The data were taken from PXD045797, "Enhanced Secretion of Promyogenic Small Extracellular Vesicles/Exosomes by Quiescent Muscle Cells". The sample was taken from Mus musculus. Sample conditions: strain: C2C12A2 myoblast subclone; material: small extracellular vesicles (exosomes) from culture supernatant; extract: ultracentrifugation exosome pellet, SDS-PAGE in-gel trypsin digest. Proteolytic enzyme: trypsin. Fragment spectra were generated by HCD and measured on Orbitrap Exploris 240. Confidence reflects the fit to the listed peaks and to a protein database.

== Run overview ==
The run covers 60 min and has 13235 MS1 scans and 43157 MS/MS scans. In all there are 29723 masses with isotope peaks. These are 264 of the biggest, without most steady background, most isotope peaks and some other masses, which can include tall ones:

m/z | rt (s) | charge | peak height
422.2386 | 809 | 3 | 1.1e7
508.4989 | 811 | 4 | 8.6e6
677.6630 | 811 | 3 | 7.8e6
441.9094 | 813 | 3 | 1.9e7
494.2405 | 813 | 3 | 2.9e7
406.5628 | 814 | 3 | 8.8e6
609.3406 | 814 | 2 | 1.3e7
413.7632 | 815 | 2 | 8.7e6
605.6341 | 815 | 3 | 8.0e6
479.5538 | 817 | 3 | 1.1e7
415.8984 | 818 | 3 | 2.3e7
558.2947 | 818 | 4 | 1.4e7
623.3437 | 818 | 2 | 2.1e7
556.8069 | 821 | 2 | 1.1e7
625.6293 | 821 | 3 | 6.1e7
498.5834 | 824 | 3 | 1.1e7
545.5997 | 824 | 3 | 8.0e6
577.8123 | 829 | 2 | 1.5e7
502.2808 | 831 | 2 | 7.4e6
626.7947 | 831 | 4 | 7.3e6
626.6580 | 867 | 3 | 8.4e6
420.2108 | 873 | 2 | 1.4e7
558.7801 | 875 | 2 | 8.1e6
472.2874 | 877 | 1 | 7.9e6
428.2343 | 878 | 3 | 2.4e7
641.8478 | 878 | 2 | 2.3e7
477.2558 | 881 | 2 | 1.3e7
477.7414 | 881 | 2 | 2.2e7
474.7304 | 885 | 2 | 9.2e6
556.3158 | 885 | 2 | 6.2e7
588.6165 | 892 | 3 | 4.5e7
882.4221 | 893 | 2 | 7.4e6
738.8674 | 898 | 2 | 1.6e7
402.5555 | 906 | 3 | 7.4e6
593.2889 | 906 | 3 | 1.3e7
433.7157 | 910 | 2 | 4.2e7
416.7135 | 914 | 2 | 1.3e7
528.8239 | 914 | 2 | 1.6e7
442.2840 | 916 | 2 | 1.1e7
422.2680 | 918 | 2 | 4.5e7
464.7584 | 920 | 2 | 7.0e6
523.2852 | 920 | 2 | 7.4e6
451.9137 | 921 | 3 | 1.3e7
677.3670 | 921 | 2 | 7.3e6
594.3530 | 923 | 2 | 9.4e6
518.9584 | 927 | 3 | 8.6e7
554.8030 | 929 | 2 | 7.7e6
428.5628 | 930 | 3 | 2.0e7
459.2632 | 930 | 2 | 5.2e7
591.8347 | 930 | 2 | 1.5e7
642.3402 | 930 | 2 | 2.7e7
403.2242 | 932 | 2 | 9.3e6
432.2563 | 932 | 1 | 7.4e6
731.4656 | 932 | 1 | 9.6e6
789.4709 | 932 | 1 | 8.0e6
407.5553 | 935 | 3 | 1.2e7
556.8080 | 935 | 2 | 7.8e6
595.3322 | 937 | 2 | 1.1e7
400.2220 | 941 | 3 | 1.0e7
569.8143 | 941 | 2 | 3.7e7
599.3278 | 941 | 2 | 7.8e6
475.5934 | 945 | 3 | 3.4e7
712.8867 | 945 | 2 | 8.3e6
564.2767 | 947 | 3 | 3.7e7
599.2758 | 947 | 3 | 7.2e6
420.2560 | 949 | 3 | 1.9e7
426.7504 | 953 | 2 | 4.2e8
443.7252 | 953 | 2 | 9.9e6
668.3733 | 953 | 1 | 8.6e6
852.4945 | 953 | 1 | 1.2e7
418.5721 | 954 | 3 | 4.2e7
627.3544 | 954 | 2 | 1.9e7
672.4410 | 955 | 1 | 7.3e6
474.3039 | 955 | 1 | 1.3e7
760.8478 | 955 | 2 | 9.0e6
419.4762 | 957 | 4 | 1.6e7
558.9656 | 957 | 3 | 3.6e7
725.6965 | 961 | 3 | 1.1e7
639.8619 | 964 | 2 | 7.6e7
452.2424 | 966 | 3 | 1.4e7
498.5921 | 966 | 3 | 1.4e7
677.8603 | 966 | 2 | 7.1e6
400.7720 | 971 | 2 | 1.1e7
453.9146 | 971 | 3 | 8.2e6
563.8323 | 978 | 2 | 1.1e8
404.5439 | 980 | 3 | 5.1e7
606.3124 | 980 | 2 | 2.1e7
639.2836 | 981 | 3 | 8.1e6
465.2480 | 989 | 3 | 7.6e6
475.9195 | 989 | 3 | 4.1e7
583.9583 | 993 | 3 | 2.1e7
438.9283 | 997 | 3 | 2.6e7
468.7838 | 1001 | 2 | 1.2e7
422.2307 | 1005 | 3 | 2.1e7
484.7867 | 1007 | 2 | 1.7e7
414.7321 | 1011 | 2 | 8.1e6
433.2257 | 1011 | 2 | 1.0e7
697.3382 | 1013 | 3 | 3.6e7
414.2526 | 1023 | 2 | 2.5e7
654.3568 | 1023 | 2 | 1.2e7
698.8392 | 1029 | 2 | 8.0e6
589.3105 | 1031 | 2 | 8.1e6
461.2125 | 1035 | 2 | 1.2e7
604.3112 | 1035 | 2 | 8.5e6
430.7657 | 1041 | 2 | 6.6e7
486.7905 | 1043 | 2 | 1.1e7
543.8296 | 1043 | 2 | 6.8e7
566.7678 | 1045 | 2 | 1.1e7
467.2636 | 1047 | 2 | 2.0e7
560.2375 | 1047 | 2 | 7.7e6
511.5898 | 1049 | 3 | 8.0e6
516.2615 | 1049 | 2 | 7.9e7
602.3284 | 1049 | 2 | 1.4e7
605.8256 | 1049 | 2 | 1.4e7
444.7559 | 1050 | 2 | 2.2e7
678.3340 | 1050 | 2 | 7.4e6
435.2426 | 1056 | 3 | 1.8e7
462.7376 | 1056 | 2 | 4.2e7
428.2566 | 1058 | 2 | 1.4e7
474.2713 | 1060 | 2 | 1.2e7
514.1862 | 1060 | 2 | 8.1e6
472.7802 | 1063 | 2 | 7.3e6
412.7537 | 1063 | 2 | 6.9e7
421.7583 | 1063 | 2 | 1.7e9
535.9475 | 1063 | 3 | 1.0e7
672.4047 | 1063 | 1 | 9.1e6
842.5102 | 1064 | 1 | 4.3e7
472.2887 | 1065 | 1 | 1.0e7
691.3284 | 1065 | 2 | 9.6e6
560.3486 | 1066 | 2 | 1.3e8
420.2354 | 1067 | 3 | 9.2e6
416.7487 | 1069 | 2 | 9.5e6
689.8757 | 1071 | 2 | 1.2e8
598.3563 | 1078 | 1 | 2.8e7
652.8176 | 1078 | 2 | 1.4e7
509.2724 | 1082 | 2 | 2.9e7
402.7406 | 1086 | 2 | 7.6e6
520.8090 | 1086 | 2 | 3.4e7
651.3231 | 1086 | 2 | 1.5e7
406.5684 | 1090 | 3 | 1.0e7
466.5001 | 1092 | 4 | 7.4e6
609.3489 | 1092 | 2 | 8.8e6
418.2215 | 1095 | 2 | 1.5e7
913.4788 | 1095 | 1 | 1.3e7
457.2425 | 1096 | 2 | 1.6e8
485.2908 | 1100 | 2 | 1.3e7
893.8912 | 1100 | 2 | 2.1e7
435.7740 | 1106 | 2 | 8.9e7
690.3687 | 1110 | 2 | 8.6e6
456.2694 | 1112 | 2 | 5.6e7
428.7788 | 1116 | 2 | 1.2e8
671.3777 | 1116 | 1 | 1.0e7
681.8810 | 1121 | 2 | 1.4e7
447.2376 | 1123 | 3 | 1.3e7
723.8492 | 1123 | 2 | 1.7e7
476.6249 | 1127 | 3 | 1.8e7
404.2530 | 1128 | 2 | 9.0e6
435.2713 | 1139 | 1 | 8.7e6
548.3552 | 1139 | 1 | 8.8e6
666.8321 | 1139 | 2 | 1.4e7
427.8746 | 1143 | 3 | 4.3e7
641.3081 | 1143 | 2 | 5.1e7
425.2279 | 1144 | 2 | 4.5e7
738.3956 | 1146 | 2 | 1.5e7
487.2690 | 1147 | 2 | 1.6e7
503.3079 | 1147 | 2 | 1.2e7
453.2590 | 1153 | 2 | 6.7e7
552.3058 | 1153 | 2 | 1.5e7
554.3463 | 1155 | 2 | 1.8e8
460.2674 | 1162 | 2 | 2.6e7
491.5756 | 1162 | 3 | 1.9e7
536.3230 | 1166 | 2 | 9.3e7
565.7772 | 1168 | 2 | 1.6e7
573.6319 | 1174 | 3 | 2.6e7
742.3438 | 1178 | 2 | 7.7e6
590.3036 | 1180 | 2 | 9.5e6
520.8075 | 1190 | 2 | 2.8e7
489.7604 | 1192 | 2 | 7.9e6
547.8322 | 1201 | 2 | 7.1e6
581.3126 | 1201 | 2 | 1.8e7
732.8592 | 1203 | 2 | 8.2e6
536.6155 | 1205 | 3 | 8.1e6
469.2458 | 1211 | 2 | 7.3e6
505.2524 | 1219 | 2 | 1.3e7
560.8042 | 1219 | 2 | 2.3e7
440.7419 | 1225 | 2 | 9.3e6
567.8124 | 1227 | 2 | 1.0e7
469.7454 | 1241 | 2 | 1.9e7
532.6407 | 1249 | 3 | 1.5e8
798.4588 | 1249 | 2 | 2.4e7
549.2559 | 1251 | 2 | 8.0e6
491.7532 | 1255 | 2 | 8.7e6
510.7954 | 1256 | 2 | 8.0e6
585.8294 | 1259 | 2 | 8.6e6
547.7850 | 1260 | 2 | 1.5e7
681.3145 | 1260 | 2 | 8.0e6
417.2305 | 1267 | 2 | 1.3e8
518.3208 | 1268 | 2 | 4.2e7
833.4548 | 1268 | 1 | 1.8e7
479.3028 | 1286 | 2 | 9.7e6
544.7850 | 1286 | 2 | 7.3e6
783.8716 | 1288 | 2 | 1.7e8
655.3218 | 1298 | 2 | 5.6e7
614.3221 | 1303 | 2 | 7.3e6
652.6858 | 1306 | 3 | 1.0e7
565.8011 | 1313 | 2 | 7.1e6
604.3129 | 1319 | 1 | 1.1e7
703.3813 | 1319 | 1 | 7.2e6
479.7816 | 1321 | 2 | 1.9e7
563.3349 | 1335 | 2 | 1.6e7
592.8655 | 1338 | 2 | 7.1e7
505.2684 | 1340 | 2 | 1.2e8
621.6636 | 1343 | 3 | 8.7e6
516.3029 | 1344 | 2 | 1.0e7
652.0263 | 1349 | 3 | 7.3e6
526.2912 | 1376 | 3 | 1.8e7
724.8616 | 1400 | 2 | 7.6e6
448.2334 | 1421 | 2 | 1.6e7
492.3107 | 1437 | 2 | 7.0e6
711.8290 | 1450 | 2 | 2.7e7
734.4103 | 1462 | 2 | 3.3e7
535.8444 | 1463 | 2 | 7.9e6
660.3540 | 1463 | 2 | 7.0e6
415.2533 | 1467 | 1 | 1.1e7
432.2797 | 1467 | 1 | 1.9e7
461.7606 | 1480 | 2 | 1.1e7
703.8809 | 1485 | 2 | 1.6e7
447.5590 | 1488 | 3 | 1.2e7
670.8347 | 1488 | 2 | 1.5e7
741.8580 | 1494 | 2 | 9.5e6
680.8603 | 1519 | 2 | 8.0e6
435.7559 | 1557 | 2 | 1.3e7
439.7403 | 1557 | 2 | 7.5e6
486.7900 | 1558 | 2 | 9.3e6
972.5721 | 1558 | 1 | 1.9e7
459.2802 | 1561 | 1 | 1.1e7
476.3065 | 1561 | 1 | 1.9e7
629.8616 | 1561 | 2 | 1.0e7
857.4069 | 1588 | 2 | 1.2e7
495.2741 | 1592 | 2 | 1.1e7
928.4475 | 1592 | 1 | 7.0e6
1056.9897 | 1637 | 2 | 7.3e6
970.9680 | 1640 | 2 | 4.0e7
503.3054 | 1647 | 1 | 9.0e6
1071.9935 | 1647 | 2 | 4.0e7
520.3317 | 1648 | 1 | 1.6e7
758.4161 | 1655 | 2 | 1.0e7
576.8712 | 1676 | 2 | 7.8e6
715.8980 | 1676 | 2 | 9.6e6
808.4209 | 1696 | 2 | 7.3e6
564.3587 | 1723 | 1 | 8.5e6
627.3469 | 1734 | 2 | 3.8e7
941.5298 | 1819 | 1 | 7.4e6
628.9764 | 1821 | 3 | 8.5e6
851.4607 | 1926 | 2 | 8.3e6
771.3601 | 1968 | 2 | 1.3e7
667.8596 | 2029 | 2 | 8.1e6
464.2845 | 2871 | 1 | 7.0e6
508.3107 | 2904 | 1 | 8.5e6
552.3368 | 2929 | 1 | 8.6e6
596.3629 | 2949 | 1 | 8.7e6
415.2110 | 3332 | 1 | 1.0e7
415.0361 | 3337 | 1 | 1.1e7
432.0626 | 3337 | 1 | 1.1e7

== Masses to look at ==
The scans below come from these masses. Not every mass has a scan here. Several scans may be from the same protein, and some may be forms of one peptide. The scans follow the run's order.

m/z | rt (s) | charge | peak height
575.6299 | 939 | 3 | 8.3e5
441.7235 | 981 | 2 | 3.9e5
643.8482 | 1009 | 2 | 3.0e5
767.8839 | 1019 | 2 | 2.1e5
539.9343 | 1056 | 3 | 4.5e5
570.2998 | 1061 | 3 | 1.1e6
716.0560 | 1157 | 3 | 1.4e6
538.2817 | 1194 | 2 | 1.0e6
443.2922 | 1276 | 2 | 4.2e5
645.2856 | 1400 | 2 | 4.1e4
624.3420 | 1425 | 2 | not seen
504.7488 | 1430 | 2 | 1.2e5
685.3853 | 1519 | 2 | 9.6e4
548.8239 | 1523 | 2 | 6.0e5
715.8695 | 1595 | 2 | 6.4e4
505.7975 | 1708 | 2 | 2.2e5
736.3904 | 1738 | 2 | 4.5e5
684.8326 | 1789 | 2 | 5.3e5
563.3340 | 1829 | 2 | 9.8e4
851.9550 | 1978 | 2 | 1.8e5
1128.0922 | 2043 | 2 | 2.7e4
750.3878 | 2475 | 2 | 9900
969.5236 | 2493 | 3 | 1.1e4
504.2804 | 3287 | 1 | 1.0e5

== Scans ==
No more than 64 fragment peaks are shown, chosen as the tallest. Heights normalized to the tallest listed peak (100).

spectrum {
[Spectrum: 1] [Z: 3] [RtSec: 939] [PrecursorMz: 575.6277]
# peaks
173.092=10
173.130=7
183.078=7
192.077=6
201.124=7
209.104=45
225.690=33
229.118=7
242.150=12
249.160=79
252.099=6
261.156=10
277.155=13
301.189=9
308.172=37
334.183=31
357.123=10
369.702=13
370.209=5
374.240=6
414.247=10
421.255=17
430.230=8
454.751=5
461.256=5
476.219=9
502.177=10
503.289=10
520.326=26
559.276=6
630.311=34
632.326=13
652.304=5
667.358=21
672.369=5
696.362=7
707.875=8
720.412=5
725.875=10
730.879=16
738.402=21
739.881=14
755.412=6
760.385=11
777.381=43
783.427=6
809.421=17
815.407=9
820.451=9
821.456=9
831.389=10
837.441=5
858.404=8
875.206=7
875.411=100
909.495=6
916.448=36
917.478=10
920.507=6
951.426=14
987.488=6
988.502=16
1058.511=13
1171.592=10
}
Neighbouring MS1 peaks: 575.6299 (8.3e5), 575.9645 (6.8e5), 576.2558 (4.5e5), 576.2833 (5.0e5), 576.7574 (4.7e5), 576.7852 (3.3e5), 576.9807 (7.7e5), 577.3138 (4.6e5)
Annotated peaks:
| m/z | ion |
|---|---|
| 815.41 | y7 |
| 916.45 | y8 +T |
| 987.49 | y9 +A |
| 1058.51 | y10 +A |
| 209.10 | b2 +AH |
| 308.17 | b3 +V |
| 421.26 | b4 +I |
| 520.33 | b5 +V |
| 667.36 | b6 +M(ox) |
| 334.18 | b6++ |
| 738.40 | b7 +A |
| 369.70 | b7++ |
| 696.36 | b13++ |
| 739.88 | b14++ +S |
| 229.12 | y2-H2O |
| 730.88 | b14-H2O++ |
Candidate: AHVIVM(ox)AATNRPNSID (0.99)

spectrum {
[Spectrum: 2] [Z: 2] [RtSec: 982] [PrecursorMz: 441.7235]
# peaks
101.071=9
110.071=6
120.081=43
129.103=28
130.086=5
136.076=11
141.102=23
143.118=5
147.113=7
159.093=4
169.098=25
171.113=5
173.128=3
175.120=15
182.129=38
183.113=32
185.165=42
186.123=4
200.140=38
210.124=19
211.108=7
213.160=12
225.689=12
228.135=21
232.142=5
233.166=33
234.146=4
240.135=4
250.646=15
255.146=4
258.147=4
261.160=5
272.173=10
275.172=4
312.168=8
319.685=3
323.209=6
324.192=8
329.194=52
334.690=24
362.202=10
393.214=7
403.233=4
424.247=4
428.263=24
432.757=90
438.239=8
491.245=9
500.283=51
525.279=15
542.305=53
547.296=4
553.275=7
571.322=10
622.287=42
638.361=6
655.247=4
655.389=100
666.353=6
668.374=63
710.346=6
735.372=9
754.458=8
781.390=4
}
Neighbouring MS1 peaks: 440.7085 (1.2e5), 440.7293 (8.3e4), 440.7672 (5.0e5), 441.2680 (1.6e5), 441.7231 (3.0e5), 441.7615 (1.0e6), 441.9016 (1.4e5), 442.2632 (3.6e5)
Annotated peaks:
| m/z | ion |
|---|---|
| 147.11 | y1 +K |
| 275.17 | y3 +GA |
| 362.20 | y4 +S |
| 491.25 | y5 +E |
| 622.29 | y6 +M |
| 735.37 | y7 +I |
| 261.16 | b2 +FI |
| 129.10 | y1-H2O |
| 130.09 | y1-NH3 |
| 200.14 | y2-H2O |
| 258.15 | y3-NH3 |
| 233.17 | a2 |
| 120.08 | immonium F |
Candidate: FIMESGAK (0.90)
Probable second peptide in the scan: QVLNVGPR, charge 2, m/z 441.76; its peaks: y1 175.12, b2 228.14, y2 272.17, y3 329.19, y4 428.26, y5 542.31, y6 655.39, y7 754.46

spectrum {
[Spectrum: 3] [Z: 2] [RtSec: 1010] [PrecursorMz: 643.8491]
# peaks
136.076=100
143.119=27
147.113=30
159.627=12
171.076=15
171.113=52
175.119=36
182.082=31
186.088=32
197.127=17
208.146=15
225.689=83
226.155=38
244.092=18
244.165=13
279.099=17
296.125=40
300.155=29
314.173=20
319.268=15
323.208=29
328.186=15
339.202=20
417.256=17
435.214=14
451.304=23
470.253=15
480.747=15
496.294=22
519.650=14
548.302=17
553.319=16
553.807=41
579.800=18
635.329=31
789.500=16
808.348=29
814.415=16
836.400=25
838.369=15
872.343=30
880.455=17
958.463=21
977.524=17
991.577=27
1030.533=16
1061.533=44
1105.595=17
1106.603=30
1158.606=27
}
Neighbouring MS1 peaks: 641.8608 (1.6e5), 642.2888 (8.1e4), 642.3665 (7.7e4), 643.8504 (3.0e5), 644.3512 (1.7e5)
Annotated peaks:
| m/z | ion |
|---|---|
| 182.08 | y1 +Y |
| 296.13 | y2 +N |
| 836.40 | y7 |
| 1061.53 | y9 +PK |
| 1158.61 | y10 +P |
| 579.80 | y10++ |
| 226.16 | b2 +KP |
| 323.21 | b3 +P |
| 451.30 | b4 +K |
| 789.50 | b7 +PQL |
| 991.58 | b9 +MA |
| 496.29 | b9++ |
| 553.32 | b10++ +N |
| 279.10 | y2-NH3 |
| 208.15 | b2-H2O |
| 186.09 | int. AN |
| 339.20 | int. PQL |
| 136.08 | immonium Y |
Candidate: KPPKPQLMANY (0.99)

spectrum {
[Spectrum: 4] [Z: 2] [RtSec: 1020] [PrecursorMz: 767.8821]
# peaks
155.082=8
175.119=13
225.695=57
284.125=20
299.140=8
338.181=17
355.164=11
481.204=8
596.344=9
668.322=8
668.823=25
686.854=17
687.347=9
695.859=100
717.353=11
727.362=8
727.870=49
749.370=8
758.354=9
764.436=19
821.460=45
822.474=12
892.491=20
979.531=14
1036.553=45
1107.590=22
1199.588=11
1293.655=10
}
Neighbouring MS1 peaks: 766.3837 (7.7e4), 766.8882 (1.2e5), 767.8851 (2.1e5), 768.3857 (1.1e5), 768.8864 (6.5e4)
Annotated peaks:
| m/z | ion |
|---|---|
| 175.12 | y1 +R |
| 596.34 | y6 |
| 764.44 | y8 +PA |
| 821.46 | y9 +G |
| 892.49 | y10 +A |
| 979.53 | y11 +S |
| 1036.55 | y12 +G |
| 1107.59 | y13 +A |
| 1293.66 | y15 +GE |
| 695.86 | y16++ +P |
| 299.14 | b4 |
| 686.85 | y16-H2O++ |
| 687.35 | y16-NH3++ |
| 481.20 | b6-H2O |
| 155.08 | int. PG |
| 284.13 | int. PGE |
| 355.16 | int. PGEA |
Candidate: GSPGEAGSAGPAGPPGLR (0.99)

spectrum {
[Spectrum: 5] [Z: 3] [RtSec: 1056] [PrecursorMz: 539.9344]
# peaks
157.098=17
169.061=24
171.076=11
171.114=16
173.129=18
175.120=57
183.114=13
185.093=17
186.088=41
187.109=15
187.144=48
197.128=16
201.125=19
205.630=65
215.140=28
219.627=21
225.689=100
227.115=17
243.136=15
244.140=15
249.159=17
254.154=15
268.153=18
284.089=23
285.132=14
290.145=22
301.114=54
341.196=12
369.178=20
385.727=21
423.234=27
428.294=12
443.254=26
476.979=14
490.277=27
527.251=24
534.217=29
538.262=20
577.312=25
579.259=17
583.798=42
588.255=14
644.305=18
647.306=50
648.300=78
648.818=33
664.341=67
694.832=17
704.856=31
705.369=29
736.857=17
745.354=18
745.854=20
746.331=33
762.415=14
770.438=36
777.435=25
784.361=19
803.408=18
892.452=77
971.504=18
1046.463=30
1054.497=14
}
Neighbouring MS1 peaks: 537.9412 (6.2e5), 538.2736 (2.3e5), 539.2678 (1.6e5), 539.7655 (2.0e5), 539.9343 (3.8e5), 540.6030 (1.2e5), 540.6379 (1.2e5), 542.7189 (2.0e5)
Annotated peaks:
| m/z | ion |
|---|---|
| 175.12 | y1 +R |
| 290.15 | y2 +D |
| 534.22 | y4 +DE |
| 647.31 | y5 +L |
| 784.36 | y6 +H |
| 1046.46 | y8 +DF |
| 644.31 | y10++ +LQ |
| 694.83 | y11++ +T |
| 745.35 | y12++ +T |
| 971.50 | b8 |
| 579.26 | y9-NH3++ |
| 157.10 | b3-H2O++ |
| 745.85 | y12++ isotope |
Candidate: KTTLQDFHLDEDR (0.99)

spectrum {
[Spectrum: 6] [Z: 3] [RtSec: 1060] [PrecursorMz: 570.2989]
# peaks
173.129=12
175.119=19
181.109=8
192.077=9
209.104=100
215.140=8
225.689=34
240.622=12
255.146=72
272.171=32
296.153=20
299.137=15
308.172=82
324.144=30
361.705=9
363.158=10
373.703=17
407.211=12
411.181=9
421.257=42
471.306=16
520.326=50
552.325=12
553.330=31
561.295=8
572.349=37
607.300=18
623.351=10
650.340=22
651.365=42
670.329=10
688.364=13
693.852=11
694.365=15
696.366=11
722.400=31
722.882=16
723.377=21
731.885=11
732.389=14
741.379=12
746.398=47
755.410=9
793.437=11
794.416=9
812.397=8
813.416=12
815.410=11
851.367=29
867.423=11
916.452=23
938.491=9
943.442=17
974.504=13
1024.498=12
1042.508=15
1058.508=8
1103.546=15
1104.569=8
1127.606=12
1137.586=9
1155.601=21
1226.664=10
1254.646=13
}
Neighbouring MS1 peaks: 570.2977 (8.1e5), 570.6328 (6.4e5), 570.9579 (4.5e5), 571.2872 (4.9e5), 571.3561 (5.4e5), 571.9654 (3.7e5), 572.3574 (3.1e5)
Relative to scan 1, this peptide measures about 15.99 Da lighter. The peaks in common include scan 1's b2, b3, b4, b5, y7 and y8. Shifted by that mass, divided by the ion's charge: that scan's b6 to 651.37, b7 to 722.40, b7++ to 361.71, b13++ to 688.36, b14++ to 731.89.
Annotated peaks:
| m/z | ion |
|---|---|
| 815.41 | y7 |
| 916.45 | y8 +T |
| 209.10 | b2 +AH |
| 308.17 | b3 +V |
| 421.26 | b4 +I |
| 520.33 | b5 +V |
| 651.37 | b6 +M |
| 722.40 | b7 +A |
| 361.71 | b7++ |
| 793.44 | b8 +A |
| 688.36 | b13++ |
| 731.89 | b14++ +S |
| 722.88 | b14-H2O++ |
| 723.38 | b14-NH3++ |
| 181.11 | a2 |
| 299.14 | int. PNS |
| 732.39 | b14++ isotope |
Candidate: AHVIVMAATNRPNSID (0.99)

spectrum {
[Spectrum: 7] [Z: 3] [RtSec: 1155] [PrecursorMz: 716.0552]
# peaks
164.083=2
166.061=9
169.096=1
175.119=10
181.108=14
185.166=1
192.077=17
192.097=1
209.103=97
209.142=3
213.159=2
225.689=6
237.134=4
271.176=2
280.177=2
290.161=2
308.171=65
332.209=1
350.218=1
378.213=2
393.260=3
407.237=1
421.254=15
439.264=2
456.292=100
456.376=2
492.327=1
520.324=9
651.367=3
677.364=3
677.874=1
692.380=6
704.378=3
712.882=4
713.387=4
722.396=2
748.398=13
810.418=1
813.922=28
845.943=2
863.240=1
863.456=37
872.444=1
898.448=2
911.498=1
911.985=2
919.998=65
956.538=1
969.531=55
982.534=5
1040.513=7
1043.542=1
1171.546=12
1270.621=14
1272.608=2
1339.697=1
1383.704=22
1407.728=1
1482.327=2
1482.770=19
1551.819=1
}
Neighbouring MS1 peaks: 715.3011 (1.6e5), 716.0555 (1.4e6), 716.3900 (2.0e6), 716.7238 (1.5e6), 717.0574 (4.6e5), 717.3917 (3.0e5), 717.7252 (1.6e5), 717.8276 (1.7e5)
Against scan 6, this peptide measures about 437.27 Da heavier. Shared peaks include that scan's b2, b3, b4, b5, b6 and b7.
Annotated peaks:
| m/z | ion |
|---|---|
| 175.12 | y1 +R |
| 456.29 | y4 +PAL |
| 982.53 | y9 |
| 677.36 | y12++ +TNR |
| 712.88 | y13++ +A |
| 748.40 | y14++ +A |
| 813.92 | y15++ +M |
| 863.46 | y16++ +V |
| 920.00 | y17++ +I |
| 969.53 | y18++ +V |
| 692.38 | y19+++ +H |
| 209.10 | b2 +AH |
| 308.17 | b3 +V |
| 421.25 | b4 +I |
| 520.32 | b5 +V |
| 651.37 | b6 +M |
| 722.40 | b7 +A |
| 845.94 | b16++ |
| 271.18 | y2-NH3 |
| 439.26 | y4-NH3 |
| 1407.73 | y13-NH3 |
| 290.16 | b3-H2O |
| 181.11 | a2 |
| 280.18 | a3 |
| 393.26 | a4 |
| 492.33 | a5 |
| 169.10 | int. PA |
| 185.17 | int. VI-CO |
| 213.16 | int. VI |
| 237.13 | int. HV |
| 350.22 | int. HVI |
| 713.39 | y13++ isotope |
Candidate: AHVIVMAATNRPNSIDPALR (0.99)

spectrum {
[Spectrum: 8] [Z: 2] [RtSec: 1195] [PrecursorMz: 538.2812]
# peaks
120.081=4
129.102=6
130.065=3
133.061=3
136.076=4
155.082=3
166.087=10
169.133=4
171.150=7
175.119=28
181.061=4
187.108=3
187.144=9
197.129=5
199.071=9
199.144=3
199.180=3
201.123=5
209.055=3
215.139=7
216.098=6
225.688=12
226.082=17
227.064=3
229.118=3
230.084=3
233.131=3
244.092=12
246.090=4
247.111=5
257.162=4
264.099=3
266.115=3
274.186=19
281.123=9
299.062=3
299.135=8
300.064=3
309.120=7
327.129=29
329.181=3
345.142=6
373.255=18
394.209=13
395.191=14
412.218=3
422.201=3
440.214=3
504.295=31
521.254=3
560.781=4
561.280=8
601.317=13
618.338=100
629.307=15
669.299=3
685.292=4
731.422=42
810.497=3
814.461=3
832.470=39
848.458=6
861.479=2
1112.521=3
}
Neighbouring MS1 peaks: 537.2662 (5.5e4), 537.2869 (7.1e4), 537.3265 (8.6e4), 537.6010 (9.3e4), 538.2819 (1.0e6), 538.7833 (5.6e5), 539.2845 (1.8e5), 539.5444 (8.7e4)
Annotated peaks:
| m/z | ion |
|---|---|
| 175.12 | y1 +R |
| 274.19 | y2 +V |
| 373.26 | y3 +V |
| 504.30 | y4 +M |
| 618.34 | y5 +N |
| 731.42 | y6 +L |
| 832.47 | y7 +T |
| 244.09 | b2 +EN |
| 345.14 | b3 +T |
| 257.16 | y2-NH3 |
| 601.32 | y5-NH3 |
| 814.46 | y7-H2O |
| 226.08 | b2-H2O |
| 227.06 | b2-NH3 |
| 327.13 | b3-H2O |
| 440.21 | b4-H2O |
| 685.29 | b6-H2O |
| 216.10 | a2 |
| 171.15 | int. VV-CO |
| 187.14 | int. TL-CO |
| 197.13 | int. TL-H2O |
| 199.14 | int. VV |
| 215.14 | int. TL |
| 246.09 | int. NM |
| 329.18 | int. NTL |
Candidate: ENTLNMVVR (0.99)

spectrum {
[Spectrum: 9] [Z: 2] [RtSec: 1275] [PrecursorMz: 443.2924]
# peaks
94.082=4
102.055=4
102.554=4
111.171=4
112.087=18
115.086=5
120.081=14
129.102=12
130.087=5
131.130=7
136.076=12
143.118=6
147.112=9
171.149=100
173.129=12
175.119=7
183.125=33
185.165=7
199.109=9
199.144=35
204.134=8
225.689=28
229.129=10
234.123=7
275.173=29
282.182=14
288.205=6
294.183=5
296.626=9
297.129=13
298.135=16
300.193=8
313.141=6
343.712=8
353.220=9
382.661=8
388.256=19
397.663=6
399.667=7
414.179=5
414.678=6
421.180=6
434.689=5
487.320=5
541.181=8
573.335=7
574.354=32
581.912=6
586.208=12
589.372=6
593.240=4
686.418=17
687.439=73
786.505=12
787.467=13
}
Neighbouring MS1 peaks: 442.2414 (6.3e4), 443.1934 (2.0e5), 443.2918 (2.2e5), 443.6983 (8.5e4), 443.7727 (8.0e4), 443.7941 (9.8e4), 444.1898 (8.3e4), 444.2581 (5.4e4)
Annotated peaks:
| m/z | ion |
|---|---|
| 147.11 | y1 +K |
| 204.13 | y2 +G |
| 275.17 | y3 +A |
| 388.26 | y4 +I |
| 487.32 | y5 +V |
| 574.35 | y6 +S |
| 687.44 | y7 +L |
| 786.51 | y8 +V |
| 199.14 | b2 +VV |
| 129.10 | y1-H2O |
| 130.09 | y1-NH3 |
| 171.15 | a2 |
| 282.18 | int. VLS-H2O |
| 300.19 | int. VLS |
Candidate: VVLSVIAGK (0.99)

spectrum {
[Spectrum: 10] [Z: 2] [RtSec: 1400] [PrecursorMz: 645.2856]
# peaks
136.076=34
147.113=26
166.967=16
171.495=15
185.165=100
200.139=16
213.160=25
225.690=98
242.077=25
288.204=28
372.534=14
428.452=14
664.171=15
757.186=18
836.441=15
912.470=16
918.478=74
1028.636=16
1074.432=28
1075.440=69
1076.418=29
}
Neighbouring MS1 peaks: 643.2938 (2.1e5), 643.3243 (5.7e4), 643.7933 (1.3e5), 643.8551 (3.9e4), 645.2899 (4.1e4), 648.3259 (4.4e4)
Annotated peaks: no ion series assigned
Candidate: none found

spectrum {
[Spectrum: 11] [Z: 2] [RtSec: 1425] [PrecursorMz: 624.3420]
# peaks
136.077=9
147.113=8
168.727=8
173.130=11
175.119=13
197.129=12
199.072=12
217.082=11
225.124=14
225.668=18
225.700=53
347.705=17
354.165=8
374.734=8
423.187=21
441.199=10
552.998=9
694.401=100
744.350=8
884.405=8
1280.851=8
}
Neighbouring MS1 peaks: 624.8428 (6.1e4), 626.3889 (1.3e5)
Annotated peaks:
| m/z | ion |
|---|---|
| 175.12 | y1 +R |
| 694.40 | y6 |
| 347.71 | y6++ |
| 225.12 | b2 +(pyro)-QL |
| 354.17 | b3 +E |
| 441.20 | b4 +S |
| 423.19 | b4-H2O |
| 197.13 | a2 |
| 199.07 | int. ES-H2O |
| 217.08 | int. ES |
Candidate: (pyro)-QLESLPATHIR (0.85)

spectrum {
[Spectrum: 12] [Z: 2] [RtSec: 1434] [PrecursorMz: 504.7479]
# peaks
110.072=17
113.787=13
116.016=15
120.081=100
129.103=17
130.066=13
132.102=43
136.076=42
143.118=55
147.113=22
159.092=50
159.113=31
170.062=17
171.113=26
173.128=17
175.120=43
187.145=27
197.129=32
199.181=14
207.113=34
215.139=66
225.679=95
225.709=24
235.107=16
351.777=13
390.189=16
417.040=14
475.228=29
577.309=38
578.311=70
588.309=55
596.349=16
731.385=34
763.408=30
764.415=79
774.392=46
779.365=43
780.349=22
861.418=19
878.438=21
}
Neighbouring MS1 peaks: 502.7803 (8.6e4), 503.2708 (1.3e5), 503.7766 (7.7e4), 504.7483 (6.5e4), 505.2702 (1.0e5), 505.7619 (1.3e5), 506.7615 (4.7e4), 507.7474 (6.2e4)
Annotated peaks:
| m/z | ion |
|---|---|
| 175.12 | y1 +R |
| 475.23 | y4 +ENG |
| 588.31 | y5 +L |
| 774.39 | y6 +W |
| 861.42 | y7 +S |
| 235.11 | b2 +FS |
| 207.11 | a2 |
| 120.08 | immonium F |
| 159.09 | immonium W |
Candidate: FSWLENGR (0.98)

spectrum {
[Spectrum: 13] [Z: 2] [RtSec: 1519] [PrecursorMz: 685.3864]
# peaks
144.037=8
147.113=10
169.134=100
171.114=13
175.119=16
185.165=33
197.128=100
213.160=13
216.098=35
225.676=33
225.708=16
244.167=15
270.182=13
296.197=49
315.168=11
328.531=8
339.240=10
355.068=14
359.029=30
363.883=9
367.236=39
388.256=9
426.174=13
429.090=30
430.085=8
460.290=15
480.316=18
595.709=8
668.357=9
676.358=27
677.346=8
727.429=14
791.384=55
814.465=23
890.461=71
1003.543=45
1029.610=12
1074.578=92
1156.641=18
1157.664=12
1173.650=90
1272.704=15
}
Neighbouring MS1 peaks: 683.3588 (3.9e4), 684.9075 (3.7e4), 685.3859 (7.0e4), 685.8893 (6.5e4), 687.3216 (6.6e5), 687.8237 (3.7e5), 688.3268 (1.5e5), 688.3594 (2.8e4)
Annotated peaks:
| m/z | ion |
|---|---|
| 175.12 | y1 +R |
| 460.29 | y4 +ATL |
| 676.36 | y6 +TD |
| 791.38 | y7 +D |
| 890.46 | y8 +V |
| 1003.54 | y9 +L |
| 1074.58 | y10 +A |
| 1173.65 | y11 +V |
| 1272.70 | y12 +V |
| 197.13 | b2 +PV |
| 296.20 | b3 +V |
| 367.24 | b4 +A |
| 480.32 | b5 +L |
| 1156.64 | y11-NH3 |
| 169.13 | a2 |
| 339.24 | a4 |
| 171.11 | int. VA |
| 185.17 | int. LV-CO |
| 213.16 | int. LV |
| 270.18 | int. VVA |
Candidate: PVVALVDTDATLR (0.99)

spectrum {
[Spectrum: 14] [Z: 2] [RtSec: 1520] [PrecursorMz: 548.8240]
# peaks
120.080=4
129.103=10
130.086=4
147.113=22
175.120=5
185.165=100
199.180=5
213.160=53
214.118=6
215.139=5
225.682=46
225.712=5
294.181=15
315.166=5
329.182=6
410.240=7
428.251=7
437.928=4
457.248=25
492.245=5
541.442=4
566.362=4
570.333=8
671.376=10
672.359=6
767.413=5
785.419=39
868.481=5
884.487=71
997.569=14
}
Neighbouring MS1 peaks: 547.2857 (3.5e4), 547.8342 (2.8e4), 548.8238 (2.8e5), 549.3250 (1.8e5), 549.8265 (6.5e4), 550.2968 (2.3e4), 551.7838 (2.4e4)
Annotated peaks:
| m/z | ion |
|---|---|
| 147.11 | y1 +K |
| 294.18 | y2 +F |
| 457.25 | y3 +Y |
| 570.33 | y4 +I |
| 671.38 | y5 +T |
| 785.42 | y6 +N |
| 884.49 | y7 +V |
| 997.57 | y8 +L |
| 213.16 | b2 +VL |
| 129.10 | y1-H2O |
| 130.09 | y1-NH3 |
| 767.41 | y6-H2O |
| 185.17 | a2 |
| 214.12 | int. VN |
| 215.14 | int. TI |
| 315.17 | int. VNT |
| 329.18 | int. NTI |
| 428.25 | int. LVNT |
| 492.25 | int. NTIY |
| 120.08 | immonium F |
Candidate: VLVNTIYFK (0.99)

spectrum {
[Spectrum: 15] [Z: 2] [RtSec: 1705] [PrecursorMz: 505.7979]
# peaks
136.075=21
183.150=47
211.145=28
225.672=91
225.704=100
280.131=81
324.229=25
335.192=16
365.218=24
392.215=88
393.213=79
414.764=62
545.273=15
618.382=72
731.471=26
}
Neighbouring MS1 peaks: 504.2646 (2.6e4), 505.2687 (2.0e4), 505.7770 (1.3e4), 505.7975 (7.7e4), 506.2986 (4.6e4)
Annotated peaks:
| m/z | ion |
|---|---|
| 335.19 | y3 +STK |
| 392.22 | y4 +G |
| 618.38 | y6 +LI |
| 731.47 | y7 +L |
| 414.76 | y8++ +P |
| 280.13 | b3 +(pyro)-QAP |
| 393.21 | b4 +L |
| 365.22 | a4 |
| 183.15 | int. PL-CO |
| 211.15 | int. PL |
| 324.23 | int. PLL |
Candidate: (pyro)-QAPLLIGSTK (0.99)

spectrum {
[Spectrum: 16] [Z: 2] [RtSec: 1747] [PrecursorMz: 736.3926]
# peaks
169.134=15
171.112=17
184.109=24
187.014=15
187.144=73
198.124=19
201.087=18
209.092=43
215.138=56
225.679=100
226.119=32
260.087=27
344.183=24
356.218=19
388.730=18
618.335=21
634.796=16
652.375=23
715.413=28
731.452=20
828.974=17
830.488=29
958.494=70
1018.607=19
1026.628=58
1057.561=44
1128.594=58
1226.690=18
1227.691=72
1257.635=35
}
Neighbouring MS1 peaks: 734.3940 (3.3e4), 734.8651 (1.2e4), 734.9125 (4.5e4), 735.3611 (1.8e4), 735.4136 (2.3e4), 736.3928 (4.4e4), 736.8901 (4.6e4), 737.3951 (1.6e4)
Annotated peaks:
| m/z | ion |
|---|---|
| 715.41 | y6 |
| 958.49 | y8 +QD |
| 1057.56 | y9 +V |
| 1128.59 | y10 +A |
| 1257.64 | y11 +E |
| 215.14 | b2 +TL |
| 344.18 | b3 +E |
| 187.14 | a2 |
| 356.22 | int. LLE |
Candidate: TLEAVQDLLEQGR (0.90)

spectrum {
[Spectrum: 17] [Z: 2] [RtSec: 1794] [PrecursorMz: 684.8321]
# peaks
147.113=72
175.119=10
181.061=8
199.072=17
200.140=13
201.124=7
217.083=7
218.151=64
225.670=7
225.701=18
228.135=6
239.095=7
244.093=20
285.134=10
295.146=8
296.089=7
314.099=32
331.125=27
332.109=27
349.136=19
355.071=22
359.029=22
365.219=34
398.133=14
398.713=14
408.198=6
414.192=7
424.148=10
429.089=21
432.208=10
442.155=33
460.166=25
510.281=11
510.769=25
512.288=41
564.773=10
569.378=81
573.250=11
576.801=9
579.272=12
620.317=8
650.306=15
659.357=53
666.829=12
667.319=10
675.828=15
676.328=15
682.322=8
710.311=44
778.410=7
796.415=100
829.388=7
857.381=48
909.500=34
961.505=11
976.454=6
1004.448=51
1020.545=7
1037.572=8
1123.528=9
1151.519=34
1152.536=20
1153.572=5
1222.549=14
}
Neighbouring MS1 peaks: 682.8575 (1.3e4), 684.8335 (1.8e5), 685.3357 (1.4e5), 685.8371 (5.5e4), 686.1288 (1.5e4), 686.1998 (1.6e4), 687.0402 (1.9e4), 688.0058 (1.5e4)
Annotated peaks:
| m/z | ion |
|---|---|
| 147.11 | y1 +K |
| 218.15 | y2 +A |
| 365.22 | y3 +F |
| 512.29 | y4 +F |
| 659.36 | y5 +F |
| 796.42 | y6 +H |
| 398.71 | y6++ |
| 909.50 | y7 +I |
| 576.80 | y9++ +DQ |
| 620.32 | y10++ +S |
| 217.08 | b2 +(fo)-TS |
| 332.11 | b3 +D |
| 460.17 | b4 +Q |
| 573.25 | b5 +I |
| 710.31 | b6 +H |
| 857.38 | b7 +F |
| 1004.45 | b8 +F |
| 1151.52 | b9 +F |
| 1222.55 | b10 +A |
| 200.14 | y2-H2O |
| 201.12 | y2-NH3 |
| 510.77 | y8-NH3++ |
| 199.07 | b2-H2O |
| 314.10 | b3-H2O |
| 442.16 | b4-H2O |
| 829.39 | a7 |
| 976.45 | a8 |
| 1123.53 | a9 |
| 675.83 | prec-H2O++ |
| 676.33 | prec-NH3++ |
| 244.09 | int. DQ |
| 285.13 | int. HF |
| 295.15 | int. FF |
| 331.13 | int. SDQ |
| 432.21 | int. HFF |
| 579.27 | int. HFFF |
Candidate: (fo)-TSDQIHFFFAK (0.90)

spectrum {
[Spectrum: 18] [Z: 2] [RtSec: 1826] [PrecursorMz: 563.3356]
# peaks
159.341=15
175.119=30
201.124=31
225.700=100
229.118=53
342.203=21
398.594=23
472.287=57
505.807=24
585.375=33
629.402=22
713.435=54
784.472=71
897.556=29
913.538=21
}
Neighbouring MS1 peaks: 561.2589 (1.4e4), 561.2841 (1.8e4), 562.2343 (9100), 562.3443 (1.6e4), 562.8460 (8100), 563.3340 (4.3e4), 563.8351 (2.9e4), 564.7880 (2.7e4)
Annotated peaks:
| m/z | ion |
|---|---|
| 175.12 | y1 +R |
| 472.29 | y4 +PSL |
| 585.38 | y5 +L |
| 713.44 | y6 +Q |
| 784.47 | y7 +A |
| 897.56 | y8 +L |
| 229.12 | b2 +DL |
| 342.20 | b3 +L |
| 201.12 | a2 |
Candidate: DLLAQLPSLR (0.99)

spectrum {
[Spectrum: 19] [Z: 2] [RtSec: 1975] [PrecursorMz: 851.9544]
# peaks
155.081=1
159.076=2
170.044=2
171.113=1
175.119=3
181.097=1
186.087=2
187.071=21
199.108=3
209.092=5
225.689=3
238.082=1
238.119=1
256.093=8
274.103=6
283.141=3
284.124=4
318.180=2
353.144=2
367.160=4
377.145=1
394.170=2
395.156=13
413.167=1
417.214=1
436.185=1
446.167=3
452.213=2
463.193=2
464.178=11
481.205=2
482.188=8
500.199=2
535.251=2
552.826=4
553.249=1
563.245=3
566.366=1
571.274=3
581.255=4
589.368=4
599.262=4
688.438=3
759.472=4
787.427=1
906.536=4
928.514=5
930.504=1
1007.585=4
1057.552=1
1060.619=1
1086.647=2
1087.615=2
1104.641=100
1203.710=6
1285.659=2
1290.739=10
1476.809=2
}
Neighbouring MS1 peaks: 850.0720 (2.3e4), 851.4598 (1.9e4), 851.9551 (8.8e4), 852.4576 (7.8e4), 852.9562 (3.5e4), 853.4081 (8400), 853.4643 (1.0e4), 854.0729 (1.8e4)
Annotated peaks:
| m/z | ion |
|---|---|
| 175.12 | y1 +R |
| 1007.59 | y8 |
| 1104.64 | y9 +P |
| 552.83 | y9++ |
| 1203.71 | y10 +V |
| 187.07 | b2 +GE |
| 284.12 | b3 +P |
| 500.20 | b5 +SE |
| 599.26 | b6 +V |
| 1087.62 | y9-NH3 |
| 353.14 | b4-H2O |
| 482.19 | b5-H2O |
| 581.26 | b6-H2O |
| 159.08 | a2 |
| 571.27 | a6 |
| 171.11 | int. GI |
| 186.09 | int. QG |
Candidate: GEPSEVPHQQGILRR (0.85)
Probable second peptide in the scan: EPGQSVPTFAVTSLLR, charge 2, m/z 851.46; its peaks: y5 589.37, y6 688.44, y7 759.47, y8 906.54, y12 1290.74

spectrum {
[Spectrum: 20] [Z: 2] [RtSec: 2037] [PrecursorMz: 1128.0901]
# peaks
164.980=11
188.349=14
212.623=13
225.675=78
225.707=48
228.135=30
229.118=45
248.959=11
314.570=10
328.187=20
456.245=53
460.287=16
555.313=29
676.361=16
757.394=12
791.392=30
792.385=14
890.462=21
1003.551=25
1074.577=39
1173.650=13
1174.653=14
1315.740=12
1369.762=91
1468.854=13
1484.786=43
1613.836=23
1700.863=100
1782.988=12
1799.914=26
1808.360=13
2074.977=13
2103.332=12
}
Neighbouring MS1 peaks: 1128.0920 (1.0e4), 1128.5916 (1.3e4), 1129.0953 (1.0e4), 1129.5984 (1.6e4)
Relative to scan 13, this peptide measures about 885.41 Da heavier. Recurring here: that scan's y4, y6, y7, y8, y9, y10 and y11.
Annotated peaks:
| m/z | ion |
|---|---|
| 460.29 | y4 |
| 676.36 | y6 +TD |
| 791.39 | y7 +D |
| 890.46 | y8 +V |
| 1003.55 | y9 +L |
| 1074.58 | y10 +A |
| 1173.65 | y11 +V |
| 1369.76 | y13 +PV |
| 1484.79 | y14 +D |
| 1613.84 | y15 +E |
| 1700.86 | y16 +S |
| 1799.91 | y17 +V |
| 229.12 | b2 +VE |
| 328.19 | b3 +V |
| 456.25 | b4 +Q |
| 555.31 | b5 +V |
| 228.14 | int. VQ |
| 1174.65 | y11 isotope |
Candidate: VEVQVSEDPVVALVDTDATLR (0.99)

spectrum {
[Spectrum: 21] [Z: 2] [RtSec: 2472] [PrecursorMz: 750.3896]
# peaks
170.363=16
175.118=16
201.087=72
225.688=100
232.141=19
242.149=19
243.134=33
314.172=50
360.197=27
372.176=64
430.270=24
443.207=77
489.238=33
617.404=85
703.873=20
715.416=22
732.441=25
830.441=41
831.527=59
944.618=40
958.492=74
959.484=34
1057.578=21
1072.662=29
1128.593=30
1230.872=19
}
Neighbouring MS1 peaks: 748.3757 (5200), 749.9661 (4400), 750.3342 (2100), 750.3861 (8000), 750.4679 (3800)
Compared with scan 16, this peptide measures about 27.99 Da heavier. The peaks in common include that scan's y6, y8, y9 and y10. Moved by the same mass: that scan's b2 to 243.13, b3 to 372.18.
Annotated peaks:
| m/z | ion |
|---|---|
| 175.12 | y1 +R |
| 232.14 | y2 +G |
| 360.20 | y3 +Q |
| 489.24 | y4 +E |
| 715.42 | y6 +LL |
| 830.44 | y7 +D |
| 958.49 | y8 +Q |
| 1057.58 | y9 +V |
| 1128.59 | y10 +A |
| 243.13 | b2 +(fo)-TL |
| 372.18 | b3 +E |
| 443.21 | b4 +A |
| 201.09 | int. EA |
| 314.17 | int. LEA |
Candidate: (fo)-TLEAVQDLLEQGR (0.85)

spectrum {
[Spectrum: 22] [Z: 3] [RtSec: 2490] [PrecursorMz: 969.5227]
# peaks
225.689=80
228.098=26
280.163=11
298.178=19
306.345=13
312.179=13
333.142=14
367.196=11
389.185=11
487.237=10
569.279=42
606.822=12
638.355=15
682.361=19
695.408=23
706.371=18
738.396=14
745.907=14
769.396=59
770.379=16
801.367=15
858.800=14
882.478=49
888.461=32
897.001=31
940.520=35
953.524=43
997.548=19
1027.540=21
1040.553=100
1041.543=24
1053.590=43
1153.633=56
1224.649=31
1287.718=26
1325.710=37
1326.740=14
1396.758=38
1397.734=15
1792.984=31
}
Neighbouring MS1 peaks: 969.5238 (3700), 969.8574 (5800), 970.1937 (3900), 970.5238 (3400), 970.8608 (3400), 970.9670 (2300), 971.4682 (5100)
Annotated peaks:
| m/z | ion |
|---|---|
| 312.18 | y2 +HR |
| 569.28 | y5 +GAE |
| 682.36 | y6 +L |
| 769.40 | y7 +S |
| 882.48 | y8 +L |
| 953.52 | y9 +A |
| 1040.55 | y10 +S |
| 1153.63 | y11 +L |
| 1224.65 | y12 +A |
| 1325.71 | y13 +T |
| 1396.76 | y14 +A |
| 1792.98 | y18 |
| 897.00 | y18++ |
| 940.52 | y19++ +S |
| 1053.59 | y21++ +LL |
| 1287.72 | y26++ |
| 333.14 | b4 |
| 801.37 | b9 |
| 1027.54 | b11 +LL |
| 228.10 | b3-H2O |
| 298.18 | int. LSP |
Candidate: SSASPTGNVLLSPLSVATALSALSLGAEHR (0.99)

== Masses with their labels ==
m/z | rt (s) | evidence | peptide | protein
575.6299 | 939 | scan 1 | AHVIVM(ox)AATNRPNSID | Vcp
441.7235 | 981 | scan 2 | FIMESGAK | Rps3
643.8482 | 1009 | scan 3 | KPPKPQLMANY | Eif3a
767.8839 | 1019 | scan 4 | GSPGEAGSAGPAGPPGLR | Col1a2
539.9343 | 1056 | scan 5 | KTTLQDFHLDEDR | Serpinf1
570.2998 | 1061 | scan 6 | AHVIVMAATNRPNSID | Vcp
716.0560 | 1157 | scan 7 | AHVIVMAATNRPNSIDPALR | Vcp
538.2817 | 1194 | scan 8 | ENTLNMVVR | Htra1
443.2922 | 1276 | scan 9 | VVLSVIAGK | Cd80
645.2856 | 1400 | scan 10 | unlabelled | -
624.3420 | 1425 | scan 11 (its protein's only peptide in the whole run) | (pyro)-QLESLPATHIR | Mta1 (rests on one peptide)
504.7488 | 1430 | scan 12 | FSWLENGR | Cd80
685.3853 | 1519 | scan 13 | PVVALVDTDATLR | Cd276
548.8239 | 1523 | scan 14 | VLVNTIYFK | -
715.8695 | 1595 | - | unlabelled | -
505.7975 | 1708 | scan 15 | (pyro)-QAPLLIGSTK | Fasn
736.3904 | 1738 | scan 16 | TLEAVQDLLEQGR | Fasn
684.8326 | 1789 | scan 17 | (fo)-TSDQIHFFFAK | -
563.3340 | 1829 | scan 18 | DLLAQLPSLR | Tpbg
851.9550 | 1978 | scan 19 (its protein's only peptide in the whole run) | GEPSEVPHQQGILRR | UPF0764 protein C16orf89 homolog (Q3UST5) (rests on one peptide)
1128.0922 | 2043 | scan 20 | VEVQVSEDPVVALVDTDATLR | Cd276
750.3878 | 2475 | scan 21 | (fo)-TLEAVQDLLEQGR | Fasn
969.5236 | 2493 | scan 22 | SSASPTGNVLLSPLSVATALSALSLGAEHR | Serpinf1
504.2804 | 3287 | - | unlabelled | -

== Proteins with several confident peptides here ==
- Scans 1, 6 and 7: 2 peptides of Transitional endoplasmic reticulum ATPase (Vcp, Q01853). These scans cover residues 339-358 of its 806 residues.
- Scans 5 and 22: 2 peptides of Pigment epithelium-derived factor (Serpinf1, P97298). These scans cover residues 69-98 and 224-236 of its 417 residues.
- Scans 9 and 12: 2 peptides of T-lymphocyte activation antigen CD80 (Cd80, Q00609). These scans cover residues 76-84 and 176-183 of its 306 residues.
- Scans 13 and 20: 2 peptides of CD276 antigen (Cd276, Q8VE98). These scans cover residues 29-49 of its 316 residues.
- Scans 15, 16 and 21: 2 peptides of Fatty acid synthase (Fasn, P19096). These scans cover residues 317-326 and 430-442 of its 2504 residues.